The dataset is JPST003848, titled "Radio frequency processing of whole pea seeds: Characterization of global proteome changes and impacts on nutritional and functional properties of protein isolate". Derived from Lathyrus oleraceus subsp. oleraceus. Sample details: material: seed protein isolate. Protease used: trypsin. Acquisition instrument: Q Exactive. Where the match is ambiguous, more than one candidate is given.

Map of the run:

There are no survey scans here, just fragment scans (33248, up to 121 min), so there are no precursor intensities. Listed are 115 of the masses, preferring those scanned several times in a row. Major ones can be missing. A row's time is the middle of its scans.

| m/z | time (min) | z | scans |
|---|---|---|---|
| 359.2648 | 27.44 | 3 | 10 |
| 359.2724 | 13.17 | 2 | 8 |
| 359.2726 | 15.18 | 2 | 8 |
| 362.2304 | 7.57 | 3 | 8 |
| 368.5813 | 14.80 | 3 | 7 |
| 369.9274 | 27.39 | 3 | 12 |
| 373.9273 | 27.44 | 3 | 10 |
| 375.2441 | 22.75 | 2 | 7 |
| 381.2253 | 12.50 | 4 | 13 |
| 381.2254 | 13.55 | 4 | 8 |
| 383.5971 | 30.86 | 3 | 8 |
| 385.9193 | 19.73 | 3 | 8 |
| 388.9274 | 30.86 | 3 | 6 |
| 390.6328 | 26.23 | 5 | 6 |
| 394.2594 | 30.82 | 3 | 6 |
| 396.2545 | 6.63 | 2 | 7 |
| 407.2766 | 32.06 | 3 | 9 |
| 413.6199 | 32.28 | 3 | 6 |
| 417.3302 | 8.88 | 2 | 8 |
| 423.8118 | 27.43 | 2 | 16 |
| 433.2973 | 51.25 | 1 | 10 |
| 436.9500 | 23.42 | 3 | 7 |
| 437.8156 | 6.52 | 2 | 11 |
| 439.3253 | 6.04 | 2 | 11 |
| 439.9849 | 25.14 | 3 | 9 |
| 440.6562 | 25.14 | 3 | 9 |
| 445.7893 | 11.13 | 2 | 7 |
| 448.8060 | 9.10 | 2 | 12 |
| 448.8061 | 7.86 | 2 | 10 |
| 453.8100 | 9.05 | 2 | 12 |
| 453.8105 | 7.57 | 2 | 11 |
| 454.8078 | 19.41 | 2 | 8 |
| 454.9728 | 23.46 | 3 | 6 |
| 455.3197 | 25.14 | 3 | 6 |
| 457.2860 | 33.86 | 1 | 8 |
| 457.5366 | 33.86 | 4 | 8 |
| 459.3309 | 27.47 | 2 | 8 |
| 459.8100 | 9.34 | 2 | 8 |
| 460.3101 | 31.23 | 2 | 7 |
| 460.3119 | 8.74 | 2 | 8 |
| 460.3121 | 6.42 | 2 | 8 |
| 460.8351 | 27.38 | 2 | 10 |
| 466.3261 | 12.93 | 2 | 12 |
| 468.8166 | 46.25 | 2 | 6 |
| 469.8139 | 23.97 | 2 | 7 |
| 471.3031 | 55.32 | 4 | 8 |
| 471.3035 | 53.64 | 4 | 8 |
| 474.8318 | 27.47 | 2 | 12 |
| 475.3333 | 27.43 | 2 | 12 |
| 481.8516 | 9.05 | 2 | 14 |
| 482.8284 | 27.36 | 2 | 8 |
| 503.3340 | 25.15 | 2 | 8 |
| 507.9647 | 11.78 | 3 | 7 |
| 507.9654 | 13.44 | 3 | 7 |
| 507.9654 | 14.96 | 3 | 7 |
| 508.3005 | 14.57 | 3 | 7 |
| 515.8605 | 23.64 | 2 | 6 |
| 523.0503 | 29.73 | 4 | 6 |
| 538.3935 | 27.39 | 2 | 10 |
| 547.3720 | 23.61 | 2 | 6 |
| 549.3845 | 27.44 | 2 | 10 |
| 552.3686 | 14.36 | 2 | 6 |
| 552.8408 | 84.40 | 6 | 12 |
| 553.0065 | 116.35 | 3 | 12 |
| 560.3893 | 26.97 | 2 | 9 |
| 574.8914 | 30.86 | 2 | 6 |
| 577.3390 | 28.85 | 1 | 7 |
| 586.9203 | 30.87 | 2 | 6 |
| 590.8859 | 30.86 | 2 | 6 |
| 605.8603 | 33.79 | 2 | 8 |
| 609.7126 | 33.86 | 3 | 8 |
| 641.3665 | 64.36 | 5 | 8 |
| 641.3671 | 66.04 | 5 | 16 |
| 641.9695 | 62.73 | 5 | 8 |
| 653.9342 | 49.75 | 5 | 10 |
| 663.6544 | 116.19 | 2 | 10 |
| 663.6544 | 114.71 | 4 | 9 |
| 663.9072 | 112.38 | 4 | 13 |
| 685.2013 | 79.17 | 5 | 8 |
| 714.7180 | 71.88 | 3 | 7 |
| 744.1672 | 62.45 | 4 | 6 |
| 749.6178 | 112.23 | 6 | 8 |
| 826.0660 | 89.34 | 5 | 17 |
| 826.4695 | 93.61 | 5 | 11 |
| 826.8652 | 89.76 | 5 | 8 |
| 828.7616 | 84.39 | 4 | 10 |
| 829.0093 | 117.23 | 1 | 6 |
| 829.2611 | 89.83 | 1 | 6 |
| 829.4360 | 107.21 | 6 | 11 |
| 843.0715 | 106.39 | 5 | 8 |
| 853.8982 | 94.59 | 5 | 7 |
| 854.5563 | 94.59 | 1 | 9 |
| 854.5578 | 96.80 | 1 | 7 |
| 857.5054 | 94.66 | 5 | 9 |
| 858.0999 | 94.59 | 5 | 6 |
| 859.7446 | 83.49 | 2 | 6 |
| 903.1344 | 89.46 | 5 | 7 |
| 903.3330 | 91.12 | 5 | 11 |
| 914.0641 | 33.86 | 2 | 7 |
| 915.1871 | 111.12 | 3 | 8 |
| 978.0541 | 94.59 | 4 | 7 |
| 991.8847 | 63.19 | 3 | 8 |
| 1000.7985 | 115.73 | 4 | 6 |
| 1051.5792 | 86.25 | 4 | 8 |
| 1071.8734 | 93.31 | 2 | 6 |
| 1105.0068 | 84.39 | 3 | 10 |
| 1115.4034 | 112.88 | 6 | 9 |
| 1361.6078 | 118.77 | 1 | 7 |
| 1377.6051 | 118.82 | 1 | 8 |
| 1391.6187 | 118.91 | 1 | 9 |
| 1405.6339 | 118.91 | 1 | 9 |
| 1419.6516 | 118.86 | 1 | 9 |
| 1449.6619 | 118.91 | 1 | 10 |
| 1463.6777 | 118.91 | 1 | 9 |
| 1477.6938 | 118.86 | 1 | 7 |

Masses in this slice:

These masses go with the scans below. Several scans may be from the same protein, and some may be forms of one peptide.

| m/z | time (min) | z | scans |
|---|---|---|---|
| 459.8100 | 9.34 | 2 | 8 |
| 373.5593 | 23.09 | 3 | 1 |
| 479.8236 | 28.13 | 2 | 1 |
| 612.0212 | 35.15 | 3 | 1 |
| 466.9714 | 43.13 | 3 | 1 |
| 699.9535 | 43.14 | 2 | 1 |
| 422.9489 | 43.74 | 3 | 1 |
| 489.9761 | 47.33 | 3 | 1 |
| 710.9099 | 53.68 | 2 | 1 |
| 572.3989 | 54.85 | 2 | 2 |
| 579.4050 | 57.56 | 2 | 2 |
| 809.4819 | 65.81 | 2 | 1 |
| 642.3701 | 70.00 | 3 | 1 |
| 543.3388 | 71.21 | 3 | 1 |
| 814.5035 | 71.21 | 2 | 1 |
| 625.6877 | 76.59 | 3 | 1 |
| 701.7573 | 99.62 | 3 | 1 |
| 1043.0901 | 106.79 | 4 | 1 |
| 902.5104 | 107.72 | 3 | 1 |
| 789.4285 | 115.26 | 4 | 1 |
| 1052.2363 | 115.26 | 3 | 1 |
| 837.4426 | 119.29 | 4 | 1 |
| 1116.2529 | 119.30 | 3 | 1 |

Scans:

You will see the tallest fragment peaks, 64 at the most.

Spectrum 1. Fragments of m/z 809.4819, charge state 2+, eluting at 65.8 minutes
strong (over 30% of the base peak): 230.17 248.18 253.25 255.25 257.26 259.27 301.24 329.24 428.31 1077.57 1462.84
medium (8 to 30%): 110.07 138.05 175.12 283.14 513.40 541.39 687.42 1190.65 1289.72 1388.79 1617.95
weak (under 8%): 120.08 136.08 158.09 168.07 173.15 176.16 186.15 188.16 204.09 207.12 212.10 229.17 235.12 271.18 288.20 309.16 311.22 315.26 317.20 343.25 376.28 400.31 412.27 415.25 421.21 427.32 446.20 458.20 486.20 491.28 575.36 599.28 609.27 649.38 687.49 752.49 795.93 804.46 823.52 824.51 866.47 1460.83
Assigned peaks:
- 136.08: imm(Y)
- 158.09: y1-NH3
- 175.12: y1
- 230.17: tag ion
- 271.18: y2-NH3
- 283.14: internal PNA
- 288.20: y2
- 301.24: a1
- 329.24: b1
- 400.31: a2
- 428.31: b2
- 446.20: internal PNAY
- 513.40: a3
- 541.39: b3
- 575.36: y5
- 752.49: b5
- 823.52: b6
- 866.47: y8
- 1077.57: y10
- 1190.65: y11
- 1289.72: y12
- 1617.95: prec
Candidates:
1) [+229.1629]-VVIPNAYGLSSLR (confident, 99%)

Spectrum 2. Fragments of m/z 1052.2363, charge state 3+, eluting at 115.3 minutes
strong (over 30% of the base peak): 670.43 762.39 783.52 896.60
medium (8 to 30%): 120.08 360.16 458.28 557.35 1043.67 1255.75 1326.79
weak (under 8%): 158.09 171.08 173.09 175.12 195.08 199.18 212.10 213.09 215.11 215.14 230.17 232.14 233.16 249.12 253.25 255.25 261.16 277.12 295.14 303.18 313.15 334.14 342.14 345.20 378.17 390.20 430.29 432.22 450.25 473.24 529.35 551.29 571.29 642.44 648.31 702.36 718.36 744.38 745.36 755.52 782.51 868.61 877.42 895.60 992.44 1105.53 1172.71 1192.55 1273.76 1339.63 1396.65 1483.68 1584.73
Assigned peaks:
- 120.08: imm(F)
- 158.09: y1-NH3
- 173.09: internal TA
- 175.12: y1
- 212.10: internal PN
- 213.09: internal DP
- 215.11: y2-NH3
- 215.14: internal LT
- 230.17: tag ion
- 232.14: y2
- 233.16: internal LF-CO
- 249.12: internal TF
- 261.16: internal LF
- 277.12: internal FE
- 295.14: internal PNT-H2O
- 303.18: y3
- 313.15: internal PNT
- 345.20: b1
- 360.16: internal FET-H2O
- 378.17: internal FET
- 390.20: internal LFE
- 430.29: a2
- 450.25: y4
- 458.28: b2
- 529.35: a3
- 551.29: y5
- 557.35: b3
- 642.44: a4
- 648.31: y6-NH3
- 670.43: b4
- 744.38: y7-H2O
- 745.36: y7-NH3
- 755.52: a5
- 762.39: y7
- 783.52: b5
- 868.61: a6
- 877.42: y8
- 896.60: b6
- 992.44: y9
- 1043.67: b7
- 1105.53: y10
- 1172.71: b8
- 1192.55: y11
- 1255.75: b9-H2O
- 1273.76: b9
- 1326.79: b10-H2O
- 1339.63: y12
- 1396.65: y13
- 1483.68: y14
- 1584.73: y15
Candidates:
1) [+229.1629]-DLVLLLFETALLTSGFSLDDPNTFAGR (confident, 99%)

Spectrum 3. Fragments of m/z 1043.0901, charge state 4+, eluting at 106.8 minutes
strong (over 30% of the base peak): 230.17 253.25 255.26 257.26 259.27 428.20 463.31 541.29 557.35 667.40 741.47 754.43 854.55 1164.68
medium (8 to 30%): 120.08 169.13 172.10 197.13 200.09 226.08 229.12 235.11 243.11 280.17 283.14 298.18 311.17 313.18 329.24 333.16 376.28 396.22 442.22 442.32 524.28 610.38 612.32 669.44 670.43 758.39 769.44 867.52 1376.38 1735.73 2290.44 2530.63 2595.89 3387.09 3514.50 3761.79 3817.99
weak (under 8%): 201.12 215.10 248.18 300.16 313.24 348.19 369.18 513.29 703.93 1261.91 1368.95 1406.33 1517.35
Assigned peaks: none made
Candidates: no reliable match

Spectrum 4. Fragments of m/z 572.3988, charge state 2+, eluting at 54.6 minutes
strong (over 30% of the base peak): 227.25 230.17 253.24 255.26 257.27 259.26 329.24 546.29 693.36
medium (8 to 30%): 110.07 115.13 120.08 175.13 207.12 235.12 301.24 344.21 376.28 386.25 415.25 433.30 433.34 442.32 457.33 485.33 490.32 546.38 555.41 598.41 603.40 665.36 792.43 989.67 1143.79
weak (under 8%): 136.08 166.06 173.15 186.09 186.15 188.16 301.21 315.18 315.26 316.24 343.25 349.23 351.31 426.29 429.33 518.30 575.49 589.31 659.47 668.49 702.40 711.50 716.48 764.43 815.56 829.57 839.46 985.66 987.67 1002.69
Assigned peaks:
- 230.17: tag ion
- 301.24: a1
- 329.24: b1
- 376.28: y1
- 433.30: y2
- 457.33: a3
- 485.33: b3
- 546.38: y3
- 598.41: b4
- 659.47: y4
- 711.50: b5
- 815.56: y6
- 1143.79: prec
Candidates:
1) [+229.1629]-VGVLIGK[+229.1629] (tentative, 45%)
2) [+229.1629]-VGVIIGK[+229.1629] (tentative, 45%)
I/L variants: identical fragment masses.

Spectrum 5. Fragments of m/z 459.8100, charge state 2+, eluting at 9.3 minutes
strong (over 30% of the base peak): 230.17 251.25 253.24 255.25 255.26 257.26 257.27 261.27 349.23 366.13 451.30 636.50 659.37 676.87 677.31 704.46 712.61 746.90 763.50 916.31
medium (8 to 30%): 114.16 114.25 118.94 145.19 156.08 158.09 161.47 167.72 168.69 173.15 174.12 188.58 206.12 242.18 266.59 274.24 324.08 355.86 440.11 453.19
Assigned peaks: none made
Candidates: no reliable match

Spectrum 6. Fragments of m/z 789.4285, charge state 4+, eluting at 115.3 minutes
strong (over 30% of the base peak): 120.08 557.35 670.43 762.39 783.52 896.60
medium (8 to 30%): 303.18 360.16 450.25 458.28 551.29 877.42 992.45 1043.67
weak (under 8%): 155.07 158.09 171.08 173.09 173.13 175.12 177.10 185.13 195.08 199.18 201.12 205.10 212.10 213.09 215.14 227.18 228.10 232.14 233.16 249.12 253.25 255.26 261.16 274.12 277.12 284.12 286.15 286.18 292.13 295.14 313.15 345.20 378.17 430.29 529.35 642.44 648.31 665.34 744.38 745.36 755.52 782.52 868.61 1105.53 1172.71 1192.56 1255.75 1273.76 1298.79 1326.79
Same neutral mass as scan 2, at another charge and at about the same time. Recurring here: that scan's y3, y4, y5, y7, y8, y9, y10 and y11.
Assigned peaks:
- 120.08: imm(F)
- 158.09: y1-NH3
- 173.09: internal TA
- 173.13: internal SL-CO
- 175.12: y1
- 177.10: internal GF-CO
- 185.13: internal AL
- 199.18: internal LL-CO
- 201.12: internal SL
- 205.10: internal GF
- 212.10: internal PN
- 213.09: internal DP
- 215.14: internal LT
- 227.18: internal LL
- 232.14: y2
- 233.16: internal LF-CO
- 249.12: internal TF
- 261.16: internal LF
- 274.12: internal SGF-H2O
- 277.12: internal FE
- 286.15: y3-NH3
- 286.18: internal TAL
- 292.13: internal SGF
- 295.14: internal PNT-H2O
- 303.18: y3
- 313.15: internal PNT
- 345.20: b1
- 360.16: internal FET-H2O
- 378.17: internal FET
- 430.29: a2
- 450.25: y4
- 458.28: b2
- 529.35: a3
- 551.29: y5
- 557.35: b3
- 642.44: a4
- 648.31: y6-NH3
- 665.34: y6
- 670.43: b4
- 744.38: y7-H2O
- 745.36: y7-NH3
- 755.52: a5
- 762.39: y7
- 783.52: b5
- 868.61: a6
- 877.42: y8
- 896.60: b6
- 992.45: y9
- 1043.67: b7
- 1105.53: y10
- 1172.71: b8
- 1192.56: y11
- 1255.75: b9-H2O
- 1273.76: b9
- 1326.79: b10-H2O
Candidates:
1) [+229.1629]-DLVLLLFETALLTSGFSLDDPNTFAGR (confident, 99%)

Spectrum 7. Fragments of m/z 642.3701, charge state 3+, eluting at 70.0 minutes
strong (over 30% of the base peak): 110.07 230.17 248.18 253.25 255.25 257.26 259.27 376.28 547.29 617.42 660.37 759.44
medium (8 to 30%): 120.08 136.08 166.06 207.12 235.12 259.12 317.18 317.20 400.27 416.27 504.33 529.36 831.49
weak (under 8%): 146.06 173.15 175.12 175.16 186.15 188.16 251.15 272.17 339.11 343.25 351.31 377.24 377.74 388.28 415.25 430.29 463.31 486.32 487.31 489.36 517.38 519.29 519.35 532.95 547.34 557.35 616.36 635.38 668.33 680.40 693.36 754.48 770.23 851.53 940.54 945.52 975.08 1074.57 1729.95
Assigned peaks:
- 110.07: imm(H)
- 230.17: tag ion
- 376.28: y1
- 377.74: y4++
- 486.32: y2-H2O
- 487.31: y2-NH3
- 504.33: y2
- 519.29: a2
- 547.29: b2
- 617.42: y3
- 660.37: b3
- 754.48: y4
- 759.44: b4
- 851.53: y5
- 945.52: b5
- 1074.57: b6
Candidates:
1) [+229.1629]-WMIVWEPHLQK[+229.1629] (confident, 99%)

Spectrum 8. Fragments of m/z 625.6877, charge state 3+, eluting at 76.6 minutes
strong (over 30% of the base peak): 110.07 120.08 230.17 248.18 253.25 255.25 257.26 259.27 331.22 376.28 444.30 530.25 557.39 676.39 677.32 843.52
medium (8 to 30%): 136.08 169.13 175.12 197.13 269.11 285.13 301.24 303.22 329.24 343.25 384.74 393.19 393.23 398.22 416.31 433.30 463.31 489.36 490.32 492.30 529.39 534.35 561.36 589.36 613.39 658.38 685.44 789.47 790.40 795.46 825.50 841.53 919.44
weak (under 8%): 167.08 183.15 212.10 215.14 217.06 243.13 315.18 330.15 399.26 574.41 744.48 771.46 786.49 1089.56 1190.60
Assigned peaks:
- 110.07: imm(H)
- 120.08: imm(F)
- 175.12: y1
- 230.17: tag ion
- 303.22: a1
- 331.22: b1
- 393.19: y3
- 398.22: internal LFH
- 416.31: a2
- 444.30: b2
- 529.39: a3
- 530.25: y4
- 557.39: b3
- 677.32: y5
- 685.44: b4
- 786.49: b5
- 790.40: y6
- 825.50: b6-H2O
- 843.52: b6
- 919.44: y7
- 1089.56: y9
- 1190.60: y10
Candidates:
1) [+229.1629]-TLIQTGLELFHMSR (confident, 99%)

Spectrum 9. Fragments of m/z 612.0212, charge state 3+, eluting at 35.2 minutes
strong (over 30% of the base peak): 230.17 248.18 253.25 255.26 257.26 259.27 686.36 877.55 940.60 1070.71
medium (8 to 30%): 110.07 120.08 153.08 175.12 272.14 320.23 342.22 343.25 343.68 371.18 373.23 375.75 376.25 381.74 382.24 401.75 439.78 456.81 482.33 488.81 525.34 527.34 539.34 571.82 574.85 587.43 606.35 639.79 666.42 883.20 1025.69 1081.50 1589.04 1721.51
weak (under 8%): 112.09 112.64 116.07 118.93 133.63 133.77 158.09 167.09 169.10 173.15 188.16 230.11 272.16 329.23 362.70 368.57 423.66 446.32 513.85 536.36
Assigned peaks:
- 112.09: imm(R-NH3)
- 158.09: y1-NH3
- 175.12: y1
- 230.17: tag ion
- 272.14: y2-NH3
- 342.22: b4++
- 343.25: b1
- 343.68: y6++
- 381.74: b5-H2O++
- 382.24: b5-NH3++
- 482.33: b2-NH3
- 488.81: b7++
- 539.34: b8++
- 574.85: b9++
- 606.35: prec-NH3+++
- 666.42: b4-NH3
- 686.36: y6
- 877.55: b6
Candidates:
1) [+229.1629]-LRPSPPVTAPATQNR (fairly confident, 90%)

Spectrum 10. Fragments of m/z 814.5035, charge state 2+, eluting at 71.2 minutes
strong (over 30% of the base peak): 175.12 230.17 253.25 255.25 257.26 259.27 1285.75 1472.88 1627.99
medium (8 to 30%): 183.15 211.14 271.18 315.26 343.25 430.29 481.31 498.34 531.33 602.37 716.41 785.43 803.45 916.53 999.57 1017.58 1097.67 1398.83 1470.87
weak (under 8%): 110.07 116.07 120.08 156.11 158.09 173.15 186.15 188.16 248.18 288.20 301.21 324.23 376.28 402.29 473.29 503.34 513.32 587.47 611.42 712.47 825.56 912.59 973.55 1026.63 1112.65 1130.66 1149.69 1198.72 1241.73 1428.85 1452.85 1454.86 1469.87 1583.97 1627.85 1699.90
Assigned peaks:
- 158.09: y1-NH3
- 175.12: y1
- 230.17: tag ion
- 271.18: y2-NH3
- 288.20: y2
- 315.26: a1
- 324.23: internal LPI
- 343.25: b1
- 402.29: a2
- 430.29: b2
- 481.31: y4-NH3
- 498.34: y4
- 503.34: a3
- 513.32: b3-H2O
- 531.33: b3
- 602.37: b4
- 611.42: y5
- 712.47: y6
- 716.41: b5
- 785.43: b6-H2O
- 803.45: b6
- 825.56: y7
- 912.59: y8
- 916.53: b7
- 999.57: b8-H2O
- 1017.58: b8
- 1026.63: y9
- 1097.67: y10
- 1112.65: b9-H2O
- 1130.66: b9
- 1198.72: y11
- 1285.75: y12
- 1627.99: prec
Candidates:
1) [+229.1629]-ISTANSLTLPILR (leaning, 75%)

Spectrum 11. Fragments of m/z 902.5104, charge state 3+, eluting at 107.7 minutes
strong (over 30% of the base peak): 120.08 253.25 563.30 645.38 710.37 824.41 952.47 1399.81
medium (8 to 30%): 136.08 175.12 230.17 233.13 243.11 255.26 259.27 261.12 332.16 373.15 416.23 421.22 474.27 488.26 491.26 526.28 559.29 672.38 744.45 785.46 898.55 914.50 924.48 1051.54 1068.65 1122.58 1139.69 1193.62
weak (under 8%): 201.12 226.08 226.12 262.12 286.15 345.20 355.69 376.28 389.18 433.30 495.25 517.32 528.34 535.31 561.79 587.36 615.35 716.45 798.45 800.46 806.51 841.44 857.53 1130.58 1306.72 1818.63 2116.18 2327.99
Assigned peaks:
- 120.08: imm(F)
- 136.08: imm(Y)
- 175.12: y1
- 230.17: tag ion
- 233.13: internal PY-CO
- 243.11: internal NQ
- 261.12: internal PY
- 262.12: internal FN
- 286.15: y2-NH3
- 332.16: internal PYA
- 345.20: b1
- 389.18: internal PYAG
- 416.23: b2
- 488.26: y4
- 535.31: a3
- 559.29: y5
- 563.30: b3
- 615.35: internal PYAGLL
- 672.38: y6
- 710.37: b4
- 785.46: y7
- 824.41: b5
- 898.55: y8
- 924.48: a6
- 952.47: b6
- 1051.54: b7
- 1068.65: y10
- 1122.58: b8
- 1139.69: y11
- 1193.62: b9
- 1399.81: y13
Candidates:
1) [+229.1629]-DAFFNQVAALPYAGLLLLANAQR (confident, 99%)

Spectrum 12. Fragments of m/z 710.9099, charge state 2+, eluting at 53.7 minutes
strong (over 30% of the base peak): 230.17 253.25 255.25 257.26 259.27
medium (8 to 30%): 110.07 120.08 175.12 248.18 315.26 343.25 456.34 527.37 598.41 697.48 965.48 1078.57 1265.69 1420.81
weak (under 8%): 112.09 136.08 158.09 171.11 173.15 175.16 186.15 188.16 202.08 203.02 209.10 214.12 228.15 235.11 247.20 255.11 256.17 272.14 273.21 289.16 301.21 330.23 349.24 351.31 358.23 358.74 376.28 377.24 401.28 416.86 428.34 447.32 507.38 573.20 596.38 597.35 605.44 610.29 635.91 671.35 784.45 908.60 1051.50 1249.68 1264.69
Assigned peaks:
- 112.09: imm(R-NH3)
- 120.08: imm(F)
- 158.09: y1-NH3
- 175.12: y1
- 230.17: tag ion
- 256.17: internal IAA
- 272.14: y2-NH3
- 289.16: y2
- 315.26: a1
- 343.25: b1
- 428.34: a2
- 456.34: b2
- 527.37: b3
- 598.41: b4
- 610.29: y5
- 697.48: b5
- 965.48: y9
- 1078.57: y10
- 1420.81: prec
Candidates:
1) [+229.1629]-IIAAVNSSFNR (confident, 98%)

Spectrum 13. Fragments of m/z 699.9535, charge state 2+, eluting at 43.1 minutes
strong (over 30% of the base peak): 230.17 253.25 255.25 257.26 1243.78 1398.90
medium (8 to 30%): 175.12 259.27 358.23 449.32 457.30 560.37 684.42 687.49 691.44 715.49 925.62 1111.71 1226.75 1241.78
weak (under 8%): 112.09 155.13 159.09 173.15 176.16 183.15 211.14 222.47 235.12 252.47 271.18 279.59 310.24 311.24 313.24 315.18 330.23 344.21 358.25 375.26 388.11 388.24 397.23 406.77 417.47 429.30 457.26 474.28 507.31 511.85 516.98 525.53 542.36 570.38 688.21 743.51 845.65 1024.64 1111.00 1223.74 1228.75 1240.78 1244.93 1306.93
Assigned peaks:
- 112.09: imm(R-NH3)
- 159.09: imm(W)
- 175.12: y1
- 230.17: tag ion
- 271.18: y2-NH3
- 330.23: a1
- 358.23: b1
- 457.26: y3-NH3
- 474.28: y3
- 684.42: y5
- 687.49: a2
- 691.44: prec-NH3++
- 715.49: b2
- 925.62: b4
- 1024.64: y6-NH3
- 1111.71: b5
- 1398.90: prec
Candidates:
1) [+229.1629]-QK[+229.1629]PIWLR (fairly confident, 95%)

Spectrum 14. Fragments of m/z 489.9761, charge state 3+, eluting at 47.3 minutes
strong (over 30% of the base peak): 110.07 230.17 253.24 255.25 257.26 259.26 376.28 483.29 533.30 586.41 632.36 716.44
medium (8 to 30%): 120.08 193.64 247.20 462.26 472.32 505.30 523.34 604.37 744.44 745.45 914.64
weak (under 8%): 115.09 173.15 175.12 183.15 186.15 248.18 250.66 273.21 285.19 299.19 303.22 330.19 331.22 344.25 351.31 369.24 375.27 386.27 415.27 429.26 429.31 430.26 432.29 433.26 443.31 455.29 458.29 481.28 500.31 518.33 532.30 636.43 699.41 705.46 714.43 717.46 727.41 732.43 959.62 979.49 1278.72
Assigned peaks:
- 110.07: imm(H)
- 230.17: tag ion
- 303.22: a1
- 331.22: b1
- 376.28: y1
- 462.26: b2
- 481.28: b7-H2O++
- 505.30: a3
- 533.30: b3
- 586.41: y3
- 604.37: a4
- 632.36: b4
- 705.46: y4-H2O
- 717.46: a5
- 745.45: b5
Candidates:
1) [+229.1629]-TMAVLHPLK[+229.1629] (fairly confident, 90%)

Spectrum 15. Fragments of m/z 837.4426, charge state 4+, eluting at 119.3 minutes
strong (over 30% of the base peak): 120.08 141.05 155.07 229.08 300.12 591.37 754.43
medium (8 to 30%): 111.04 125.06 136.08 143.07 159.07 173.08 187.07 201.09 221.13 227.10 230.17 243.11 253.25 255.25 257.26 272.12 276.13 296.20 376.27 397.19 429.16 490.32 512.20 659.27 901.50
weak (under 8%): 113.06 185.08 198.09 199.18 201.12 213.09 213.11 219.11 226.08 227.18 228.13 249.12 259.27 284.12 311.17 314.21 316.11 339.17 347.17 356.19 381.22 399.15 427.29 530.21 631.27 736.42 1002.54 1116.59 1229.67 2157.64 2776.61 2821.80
Assigned peaks:
- 120.08: imm(F)
- 136.08: imm(Y)
- 187.07: internal DA
- 199.18: internal LL-CO
- 201.09: a2
- 201.12: internal LS
- 219.11: internal FA
- 221.13: internal TF-CO
- 227.18: internal LL
- 228.13: internal IN
- 229.08: b2
- 230.17: tag ion
- 243.11: internal NQ
- 249.12: internal TF
- 272.12: a3
- 276.13: internal FQ
- 296.20: internal LLS-H2O
- 300.12: b3
- 314.21: internal LLS
- 316.11: internal DAE
- 347.17: internal AFQ
- 356.19: internal INQ
- 376.27: y1
- 427.29: internal LLSL
- 429.16: b4
- 490.32: y2
- 512.20: b5-H2O
- 530.21: b5
- 591.37: y3
- 659.27: b6-H2O
- 736.42: y4-H2O
- 754.43: y4
- 901.50: y5
- 1002.54: y6
- 1116.59: y7
- 1229.67: y8
Candidates:
1) [+42.0106]-ADAETFAFQAEINQLLSLIINTFYTNK[+229.1629] (fairly confident, 90%)

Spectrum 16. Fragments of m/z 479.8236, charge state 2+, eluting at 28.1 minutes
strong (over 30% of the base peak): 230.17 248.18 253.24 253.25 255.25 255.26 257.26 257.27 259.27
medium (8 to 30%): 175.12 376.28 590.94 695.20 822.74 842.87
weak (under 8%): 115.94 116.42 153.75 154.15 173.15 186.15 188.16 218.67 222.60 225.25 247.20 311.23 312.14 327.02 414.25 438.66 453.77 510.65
Assigned peaks: none made
Candidates: no peptide assigned

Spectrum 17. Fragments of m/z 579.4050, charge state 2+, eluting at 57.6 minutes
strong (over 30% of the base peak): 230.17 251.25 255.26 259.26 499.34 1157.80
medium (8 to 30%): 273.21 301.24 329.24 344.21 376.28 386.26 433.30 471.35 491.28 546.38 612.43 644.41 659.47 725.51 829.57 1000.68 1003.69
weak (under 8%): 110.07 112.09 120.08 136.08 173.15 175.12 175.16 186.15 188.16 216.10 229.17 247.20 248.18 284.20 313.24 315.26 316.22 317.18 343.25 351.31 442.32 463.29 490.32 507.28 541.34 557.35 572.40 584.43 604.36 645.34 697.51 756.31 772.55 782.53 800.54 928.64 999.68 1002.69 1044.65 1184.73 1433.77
Assigned peaks:
- 230.17: tag ion
- 284.20: internal GLI
- 301.24: a1
- 329.24: b1
- 376.28: y1
- 386.26: b2
- 433.30: y2
- 471.35: a3
- 499.34: b3
- 546.38: y3
- 584.43: a4
- 612.43: b4
- 659.47: y4
- 697.51: a5
- 725.51: b5
- 772.55: y5
- 782.53: b6
- 829.57: y6
- 1157.80: prec
Candidates:
1) [+229.1629]-VGLIIGK[+229.1629] (confident, 98%)

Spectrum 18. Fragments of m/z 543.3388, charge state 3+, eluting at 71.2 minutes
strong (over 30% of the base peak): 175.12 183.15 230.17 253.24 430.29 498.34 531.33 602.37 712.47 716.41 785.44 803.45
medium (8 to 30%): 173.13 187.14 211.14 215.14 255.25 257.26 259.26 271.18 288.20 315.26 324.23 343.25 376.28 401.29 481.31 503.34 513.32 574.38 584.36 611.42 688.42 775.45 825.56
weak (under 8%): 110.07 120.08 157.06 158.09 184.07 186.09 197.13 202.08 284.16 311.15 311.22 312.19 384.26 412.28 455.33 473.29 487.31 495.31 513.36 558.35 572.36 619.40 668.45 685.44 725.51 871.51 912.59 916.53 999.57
Assigned peaks:
- 158.09: y1-NH3
- 175.12: y1
- 183.15: internal LP-CO
- 184.07: internal NS-H2O
- 186.09: internal AN
- 187.14: internal LT-CO
- 197.13: internal LT-H2O
- 202.08: internal NS
- 211.14: internal LP
- 215.14: internal LT
- 230.17: tag ion
- 271.18: y2-NH3
- 288.20: y2
- 312.19: internal TLP
- 315.26: a1
- 324.23: internal LPI
- 343.25: b1
- 384.26: y3-NH3
- 401.29: y3
- 412.28: b2-H2O
- 430.29: b2
- 481.31: y4-NH3
- 498.34: y4
- 503.34: a3
- 513.32: b3-H2O
- 531.33: b3
- 574.38: a4
- 584.36: b4-H2O
- 602.37: b4
- 611.42: y5
- 688.42: a5
- 712.47: y6
- 716.41: b5
- 775.45: a6
- 785.44: b6-H2O
- 803.45: b6
- 825.56: y7
- 912.59: y8
- 916.53: b7
- 999.57: b8-H2O
Candidates:
1) [+229.1629]-ISTANSLTLPILR (leaning, 75%)

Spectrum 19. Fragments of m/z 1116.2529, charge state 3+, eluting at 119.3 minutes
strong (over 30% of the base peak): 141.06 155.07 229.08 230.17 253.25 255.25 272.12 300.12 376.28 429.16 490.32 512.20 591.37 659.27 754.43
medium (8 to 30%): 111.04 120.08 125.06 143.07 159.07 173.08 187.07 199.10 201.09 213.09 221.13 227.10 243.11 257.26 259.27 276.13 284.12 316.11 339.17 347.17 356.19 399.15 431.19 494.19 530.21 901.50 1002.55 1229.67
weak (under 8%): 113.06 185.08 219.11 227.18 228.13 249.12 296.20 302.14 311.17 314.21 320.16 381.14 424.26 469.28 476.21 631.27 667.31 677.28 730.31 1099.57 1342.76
The same neutral mass as scan 15, at another charge and at about the same time. Recurring here: scan 15's b5, y1, y2, y3, y4, y5, y6 and y8.
Assigned peaks:
- 120.08: imm(F)
- 187.07: internal DA
- 201.09: a2
- 219.11: internal FA
- 221.13: internal TF-CO
- 227.18: internal LL
- 228.13: internal IN
- 229.08: b2
- 230.17: tag ion
- 243.11: internal NQ
- 249.12: internal TF
- 272.12: a3
- 276.13: internal FQ
- 296.20: internal LLS-H2O
- 300.12: b3
- 314.21: internal LLS
- 316.11: internal DAE
- 320.16: internal TFA
- 347.17: internal AFQ
- 356.19: internal INQ
- 376.28: y1
- 429.16: b4
- 469.28: internal INQL
- 476.21: internal FQAE
- 490.32: y2
- 512.20: b5-H2O
- 530.21: b5
- 591.37: y3
- 659.27: b6-H2O
- 677.28: b6
- 730.31: b7-H2O
- 754.43: y4
- 901.50: y5
- 1002.55: y6
- 1099.57: y7-NH3
- 1229.67: y8
- 1342.76: y9
Candidates:
1) [+42.0106]-ADAETFAFQAEINQLLSLIINTFYTNK[+229.1629] (confident, 99%)

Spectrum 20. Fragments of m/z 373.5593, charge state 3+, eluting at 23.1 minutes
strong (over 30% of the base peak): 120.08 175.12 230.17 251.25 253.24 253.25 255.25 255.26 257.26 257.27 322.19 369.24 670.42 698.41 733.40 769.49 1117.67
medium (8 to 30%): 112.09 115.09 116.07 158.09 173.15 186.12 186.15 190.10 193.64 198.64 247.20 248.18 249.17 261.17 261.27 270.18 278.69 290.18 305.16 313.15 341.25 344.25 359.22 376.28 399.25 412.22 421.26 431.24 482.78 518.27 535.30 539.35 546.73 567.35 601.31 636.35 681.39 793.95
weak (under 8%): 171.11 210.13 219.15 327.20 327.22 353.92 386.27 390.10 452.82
Assigned peaks:
- 112.09: imm(R-NH3)
- 120.08: imm(F)
- 158.09: y1-NH3
- 175.12: y1
- 193.64: b1++
- 230.17: tag ion
- 305.16: y2-NH3
- 313.15: internal PTN
- 322.19: y2
- 386.27: b1
- 399.25: b5++
- 412.22: internal PTNV
- 421.26: y3
- 518.27: y4-NH3
- 535.30: y4
- 567.35: b3-NH3
- 636.35: y5
- 670.42: a4
- 681.39: b4-NH3
- 698.41: b4
- 733.40: y6
Candidates:
1) [+229.1629]-RPTNVFR (confident, 99%)

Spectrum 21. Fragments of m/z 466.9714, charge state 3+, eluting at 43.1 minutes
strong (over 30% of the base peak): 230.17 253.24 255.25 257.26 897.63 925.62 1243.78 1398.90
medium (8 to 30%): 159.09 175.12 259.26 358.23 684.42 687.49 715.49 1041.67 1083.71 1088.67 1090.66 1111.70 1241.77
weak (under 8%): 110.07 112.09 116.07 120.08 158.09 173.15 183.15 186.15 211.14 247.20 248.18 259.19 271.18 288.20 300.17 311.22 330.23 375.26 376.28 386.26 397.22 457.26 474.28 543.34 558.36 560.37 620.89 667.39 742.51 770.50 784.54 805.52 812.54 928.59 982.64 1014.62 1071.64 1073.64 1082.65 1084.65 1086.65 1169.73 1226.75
The same neutral mass as scan 13, in a different charge state and at about the same time. Recurring here: scan 13's b1, b2, b4, b5, y1, y3 and y5.
Assigned peaks:
- 112.09: imm(R-NH3)
- 158.09: y1-NH3
- 159.09: imm(W)
- 175.12: y1
- 230.17: tag ion
- 271.18: y2-NH3
- 288.20: y2
- 330.23: a1
- 358.23: b1
- 397.22: internal PIW
- 457.26: y3-NH3
- 474.28: y3
- 667.39: y5-NH3
- 684.42: y5
- 687.49: a2
- 715.49: b2
- 784.54: a3
- 812.54: b3
- 897.63: a4
- 925.62: b4
- 1041.67: y6
- 1083.71: a5
- 1111.70: b5
- 1398.90: prec
Candidates:
1) [+229.1629]-QK[+229.1629]PIWLR (confident, 99%)

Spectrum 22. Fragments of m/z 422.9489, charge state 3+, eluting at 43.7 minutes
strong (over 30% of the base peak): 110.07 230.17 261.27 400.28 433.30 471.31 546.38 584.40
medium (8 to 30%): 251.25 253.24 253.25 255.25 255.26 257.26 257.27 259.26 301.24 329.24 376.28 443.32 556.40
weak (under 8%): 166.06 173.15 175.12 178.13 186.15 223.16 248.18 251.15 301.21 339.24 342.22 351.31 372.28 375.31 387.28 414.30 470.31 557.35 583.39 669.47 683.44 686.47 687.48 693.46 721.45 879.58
Assigned peaks:
- 110.07: imm(H)
- 223.16: internal LH-CO
- 230.17: tag ion
- 251.15: internal LH
- 342.22: y4++
- 376.28: y1
- 443.32: a2
- 471.31: b2
- 546.38: y3
- 556.40: a3
- 584.40: b3
- 683.44: y4
- 693.46: a4
- 721.45: b4
Candidates:
1) [+229.1629]-QILHGLK[+229.1629] (doubtful, 25%)

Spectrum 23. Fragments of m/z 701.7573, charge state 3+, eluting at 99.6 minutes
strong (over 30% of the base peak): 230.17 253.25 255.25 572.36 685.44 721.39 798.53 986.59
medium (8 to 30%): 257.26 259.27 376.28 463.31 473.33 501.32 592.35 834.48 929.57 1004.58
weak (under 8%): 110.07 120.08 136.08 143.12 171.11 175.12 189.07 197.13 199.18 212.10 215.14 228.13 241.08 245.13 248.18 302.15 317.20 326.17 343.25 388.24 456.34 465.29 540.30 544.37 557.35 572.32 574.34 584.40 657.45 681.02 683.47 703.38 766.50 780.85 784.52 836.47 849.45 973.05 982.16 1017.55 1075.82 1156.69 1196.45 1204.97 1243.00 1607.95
Assigned peaks:
- 143.12: internal GL-CO
- 171.11: internal GL
- 189.07: internal MG
- 228.13: internal GLG
- 230.17: tag ion
- 245.13: internal LM
- 302.15: internal LMG
- 317.20: b1
- 376.28: y1
- 388.24: b2
- 463.31: y2
- 473.33: a3
- 501.32: b3
- 544.37: a4
- 572.36: b4
- 574.34: y3-H2O
- 592.35: y3
- 657.45: a5
- 685.44: b5
- 703.38: y4-H2O
- 721.39: y4
- 798.53: b6
- 834.48: y5
- 929.57: b7
- 986.59: b8
- 1004.58: y7
- 1156.69: b10
Candidates:
1) [+229.1629]-SALAILMGLGLIEESK[+229.1629] (confident, 99%)

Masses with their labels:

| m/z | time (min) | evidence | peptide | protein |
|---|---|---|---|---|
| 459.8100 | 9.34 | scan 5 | not assigned | - |
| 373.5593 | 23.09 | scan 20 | [+229.1629]-RPTNVFR | Methylenetetrahydrofolate reductase (A0A9D5A4J3) |
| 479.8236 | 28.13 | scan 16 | not assigned | - |
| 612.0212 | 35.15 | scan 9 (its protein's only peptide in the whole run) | [+229.1629]-LRPSPPVTAPATQNR | TFIIS N-terminal domain-containing protein (A0A9D4WLM8) (rests on one peptide) |
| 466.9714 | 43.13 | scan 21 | [+229.1629]-QK[+229.1629]PIWLR | Heat shock protein 83 (A0A9D4Y1D3) |
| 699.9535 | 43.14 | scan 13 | [+229.1629]-QK[+229.1629]PIWLR | Heat shock protein 83 (A0A9D4Y1D3) |
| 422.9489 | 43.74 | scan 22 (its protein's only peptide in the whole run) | [+229.1629]-QILHGLK[+229.1629] (only a guess) | mitogen-activated protein kinase kinase kinase (A0A9D5AGV6), if the peptide is right (rests on one peptide) |
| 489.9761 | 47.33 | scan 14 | [+229.1629]-TMAVLHPLK[+229.1629] | glutamine--tRNA ligase (A0A9D4WII4) |
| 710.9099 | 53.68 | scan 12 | [+229.1629]-IIAAVNSSFNR | Proteasome activator subunit 4 (A0A9D4WVV0) |
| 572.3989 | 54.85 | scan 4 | [+229.1629]-VGVLIGK[+229.1629] (I or L uncertain) | K Homology domain-containing protein (A0A9D5A148) |
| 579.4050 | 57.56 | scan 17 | [+229.1629]-VGLIIGK[+229.1629] | K Homology domain-containing protein (A0A9D5A148) |
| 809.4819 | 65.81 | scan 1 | [+229.1629]-VVIPNAYGLSSLR | glutamine--tRNA ligase (A0A9D4WII4) |
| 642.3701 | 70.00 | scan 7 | [+229.1629]-WMIVWEPHLQK[+229.1629] | Proteasome activator subunit 4 (A0A9D4WVV0) |
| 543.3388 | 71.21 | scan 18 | [+229.1629]-ISTANSLTLPILR (uncertain) | - |
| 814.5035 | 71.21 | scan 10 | [+229.1629]-ISTANSLTLPILR (uncertain) | - |
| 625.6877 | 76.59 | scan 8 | [+229.1629]-TLIQTGLELFHMSR | Proteasome activator subunit 4 (A0A9D4WVV0) |
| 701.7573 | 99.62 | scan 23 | [+229.1629]-SALAILMGLGLIEESK[+229.1629] | Methylenetetrahydrofolate reductase (A0A9D5A4J3) |
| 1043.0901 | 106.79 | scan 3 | not assigned | - |
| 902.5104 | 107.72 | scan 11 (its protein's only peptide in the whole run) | [+229.1629]-DAFFNQVAALPYAGLLLLANAQR | Enhancer of mRNA-decapping protein 4 WD40 repeat region domain-containing protein (A0A9D5AIR0) (rests on one peptide) |
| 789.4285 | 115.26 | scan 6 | [+229.1629]-DLVLLLFETALLTSGFSLDDPNTFAGR | Heat shock protein 83 (A0A9D4Y1D3) |
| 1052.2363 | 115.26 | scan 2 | [+229.1629]-DLVLLLFETALLTSGFSLDDPNTFAGR | Heat shock protein 83 (A0A9D4Y1D3) |
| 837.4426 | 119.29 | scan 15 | [+42.0106]-ADAETFAFQAEINQLLSLIINTFYTNK[+229.1629] | Heat shock protein 83 (A0A9D4Y1D3) |
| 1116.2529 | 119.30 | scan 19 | [+42.0106]-ADAETFAFQAEINQLLSLIINTFYTNK[+229.1629] | Heat shock protein 83 (A0A9D4Y1D3) |

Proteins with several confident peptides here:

- Scans 1 and 14: 2 peptides of glutamine--tRNA ligase (KIW84_066056, A0A9D4WII4). These scans cover residues 581-589 and 738-750 of its 794 residues.
- Scans 2, 6, 13, 15, 19 and 21: 3 peptides of Heat shock protein 83 (KIW84_033455, A0A9D4Y1D3). These scans cover residues 2-28, 263-269 and 632-658 of its 698 residues.
- Scans 4 and 17: 2 peptides of K Homology domain-containing protein (KIW84_060551, A0A9D5A148). These scans cover residues 118-124 and 210-216 of its 636 residues.
- Scans 7, 8 and 12: 3 peptides of Proteasome activator subunit 4 (KIW84_054632, A0A9D4WVV0). These scans cover residues 26-36, 69-82 and 1613-1623 of its 1817 residues.
- Scans 20 and 23: 2 peptides of Methylenetetrahydrofolate reductase (KIW84_063214, A0A9D5A4J3). These scans cover residues 293-308 and 317-323 of its 595 residues.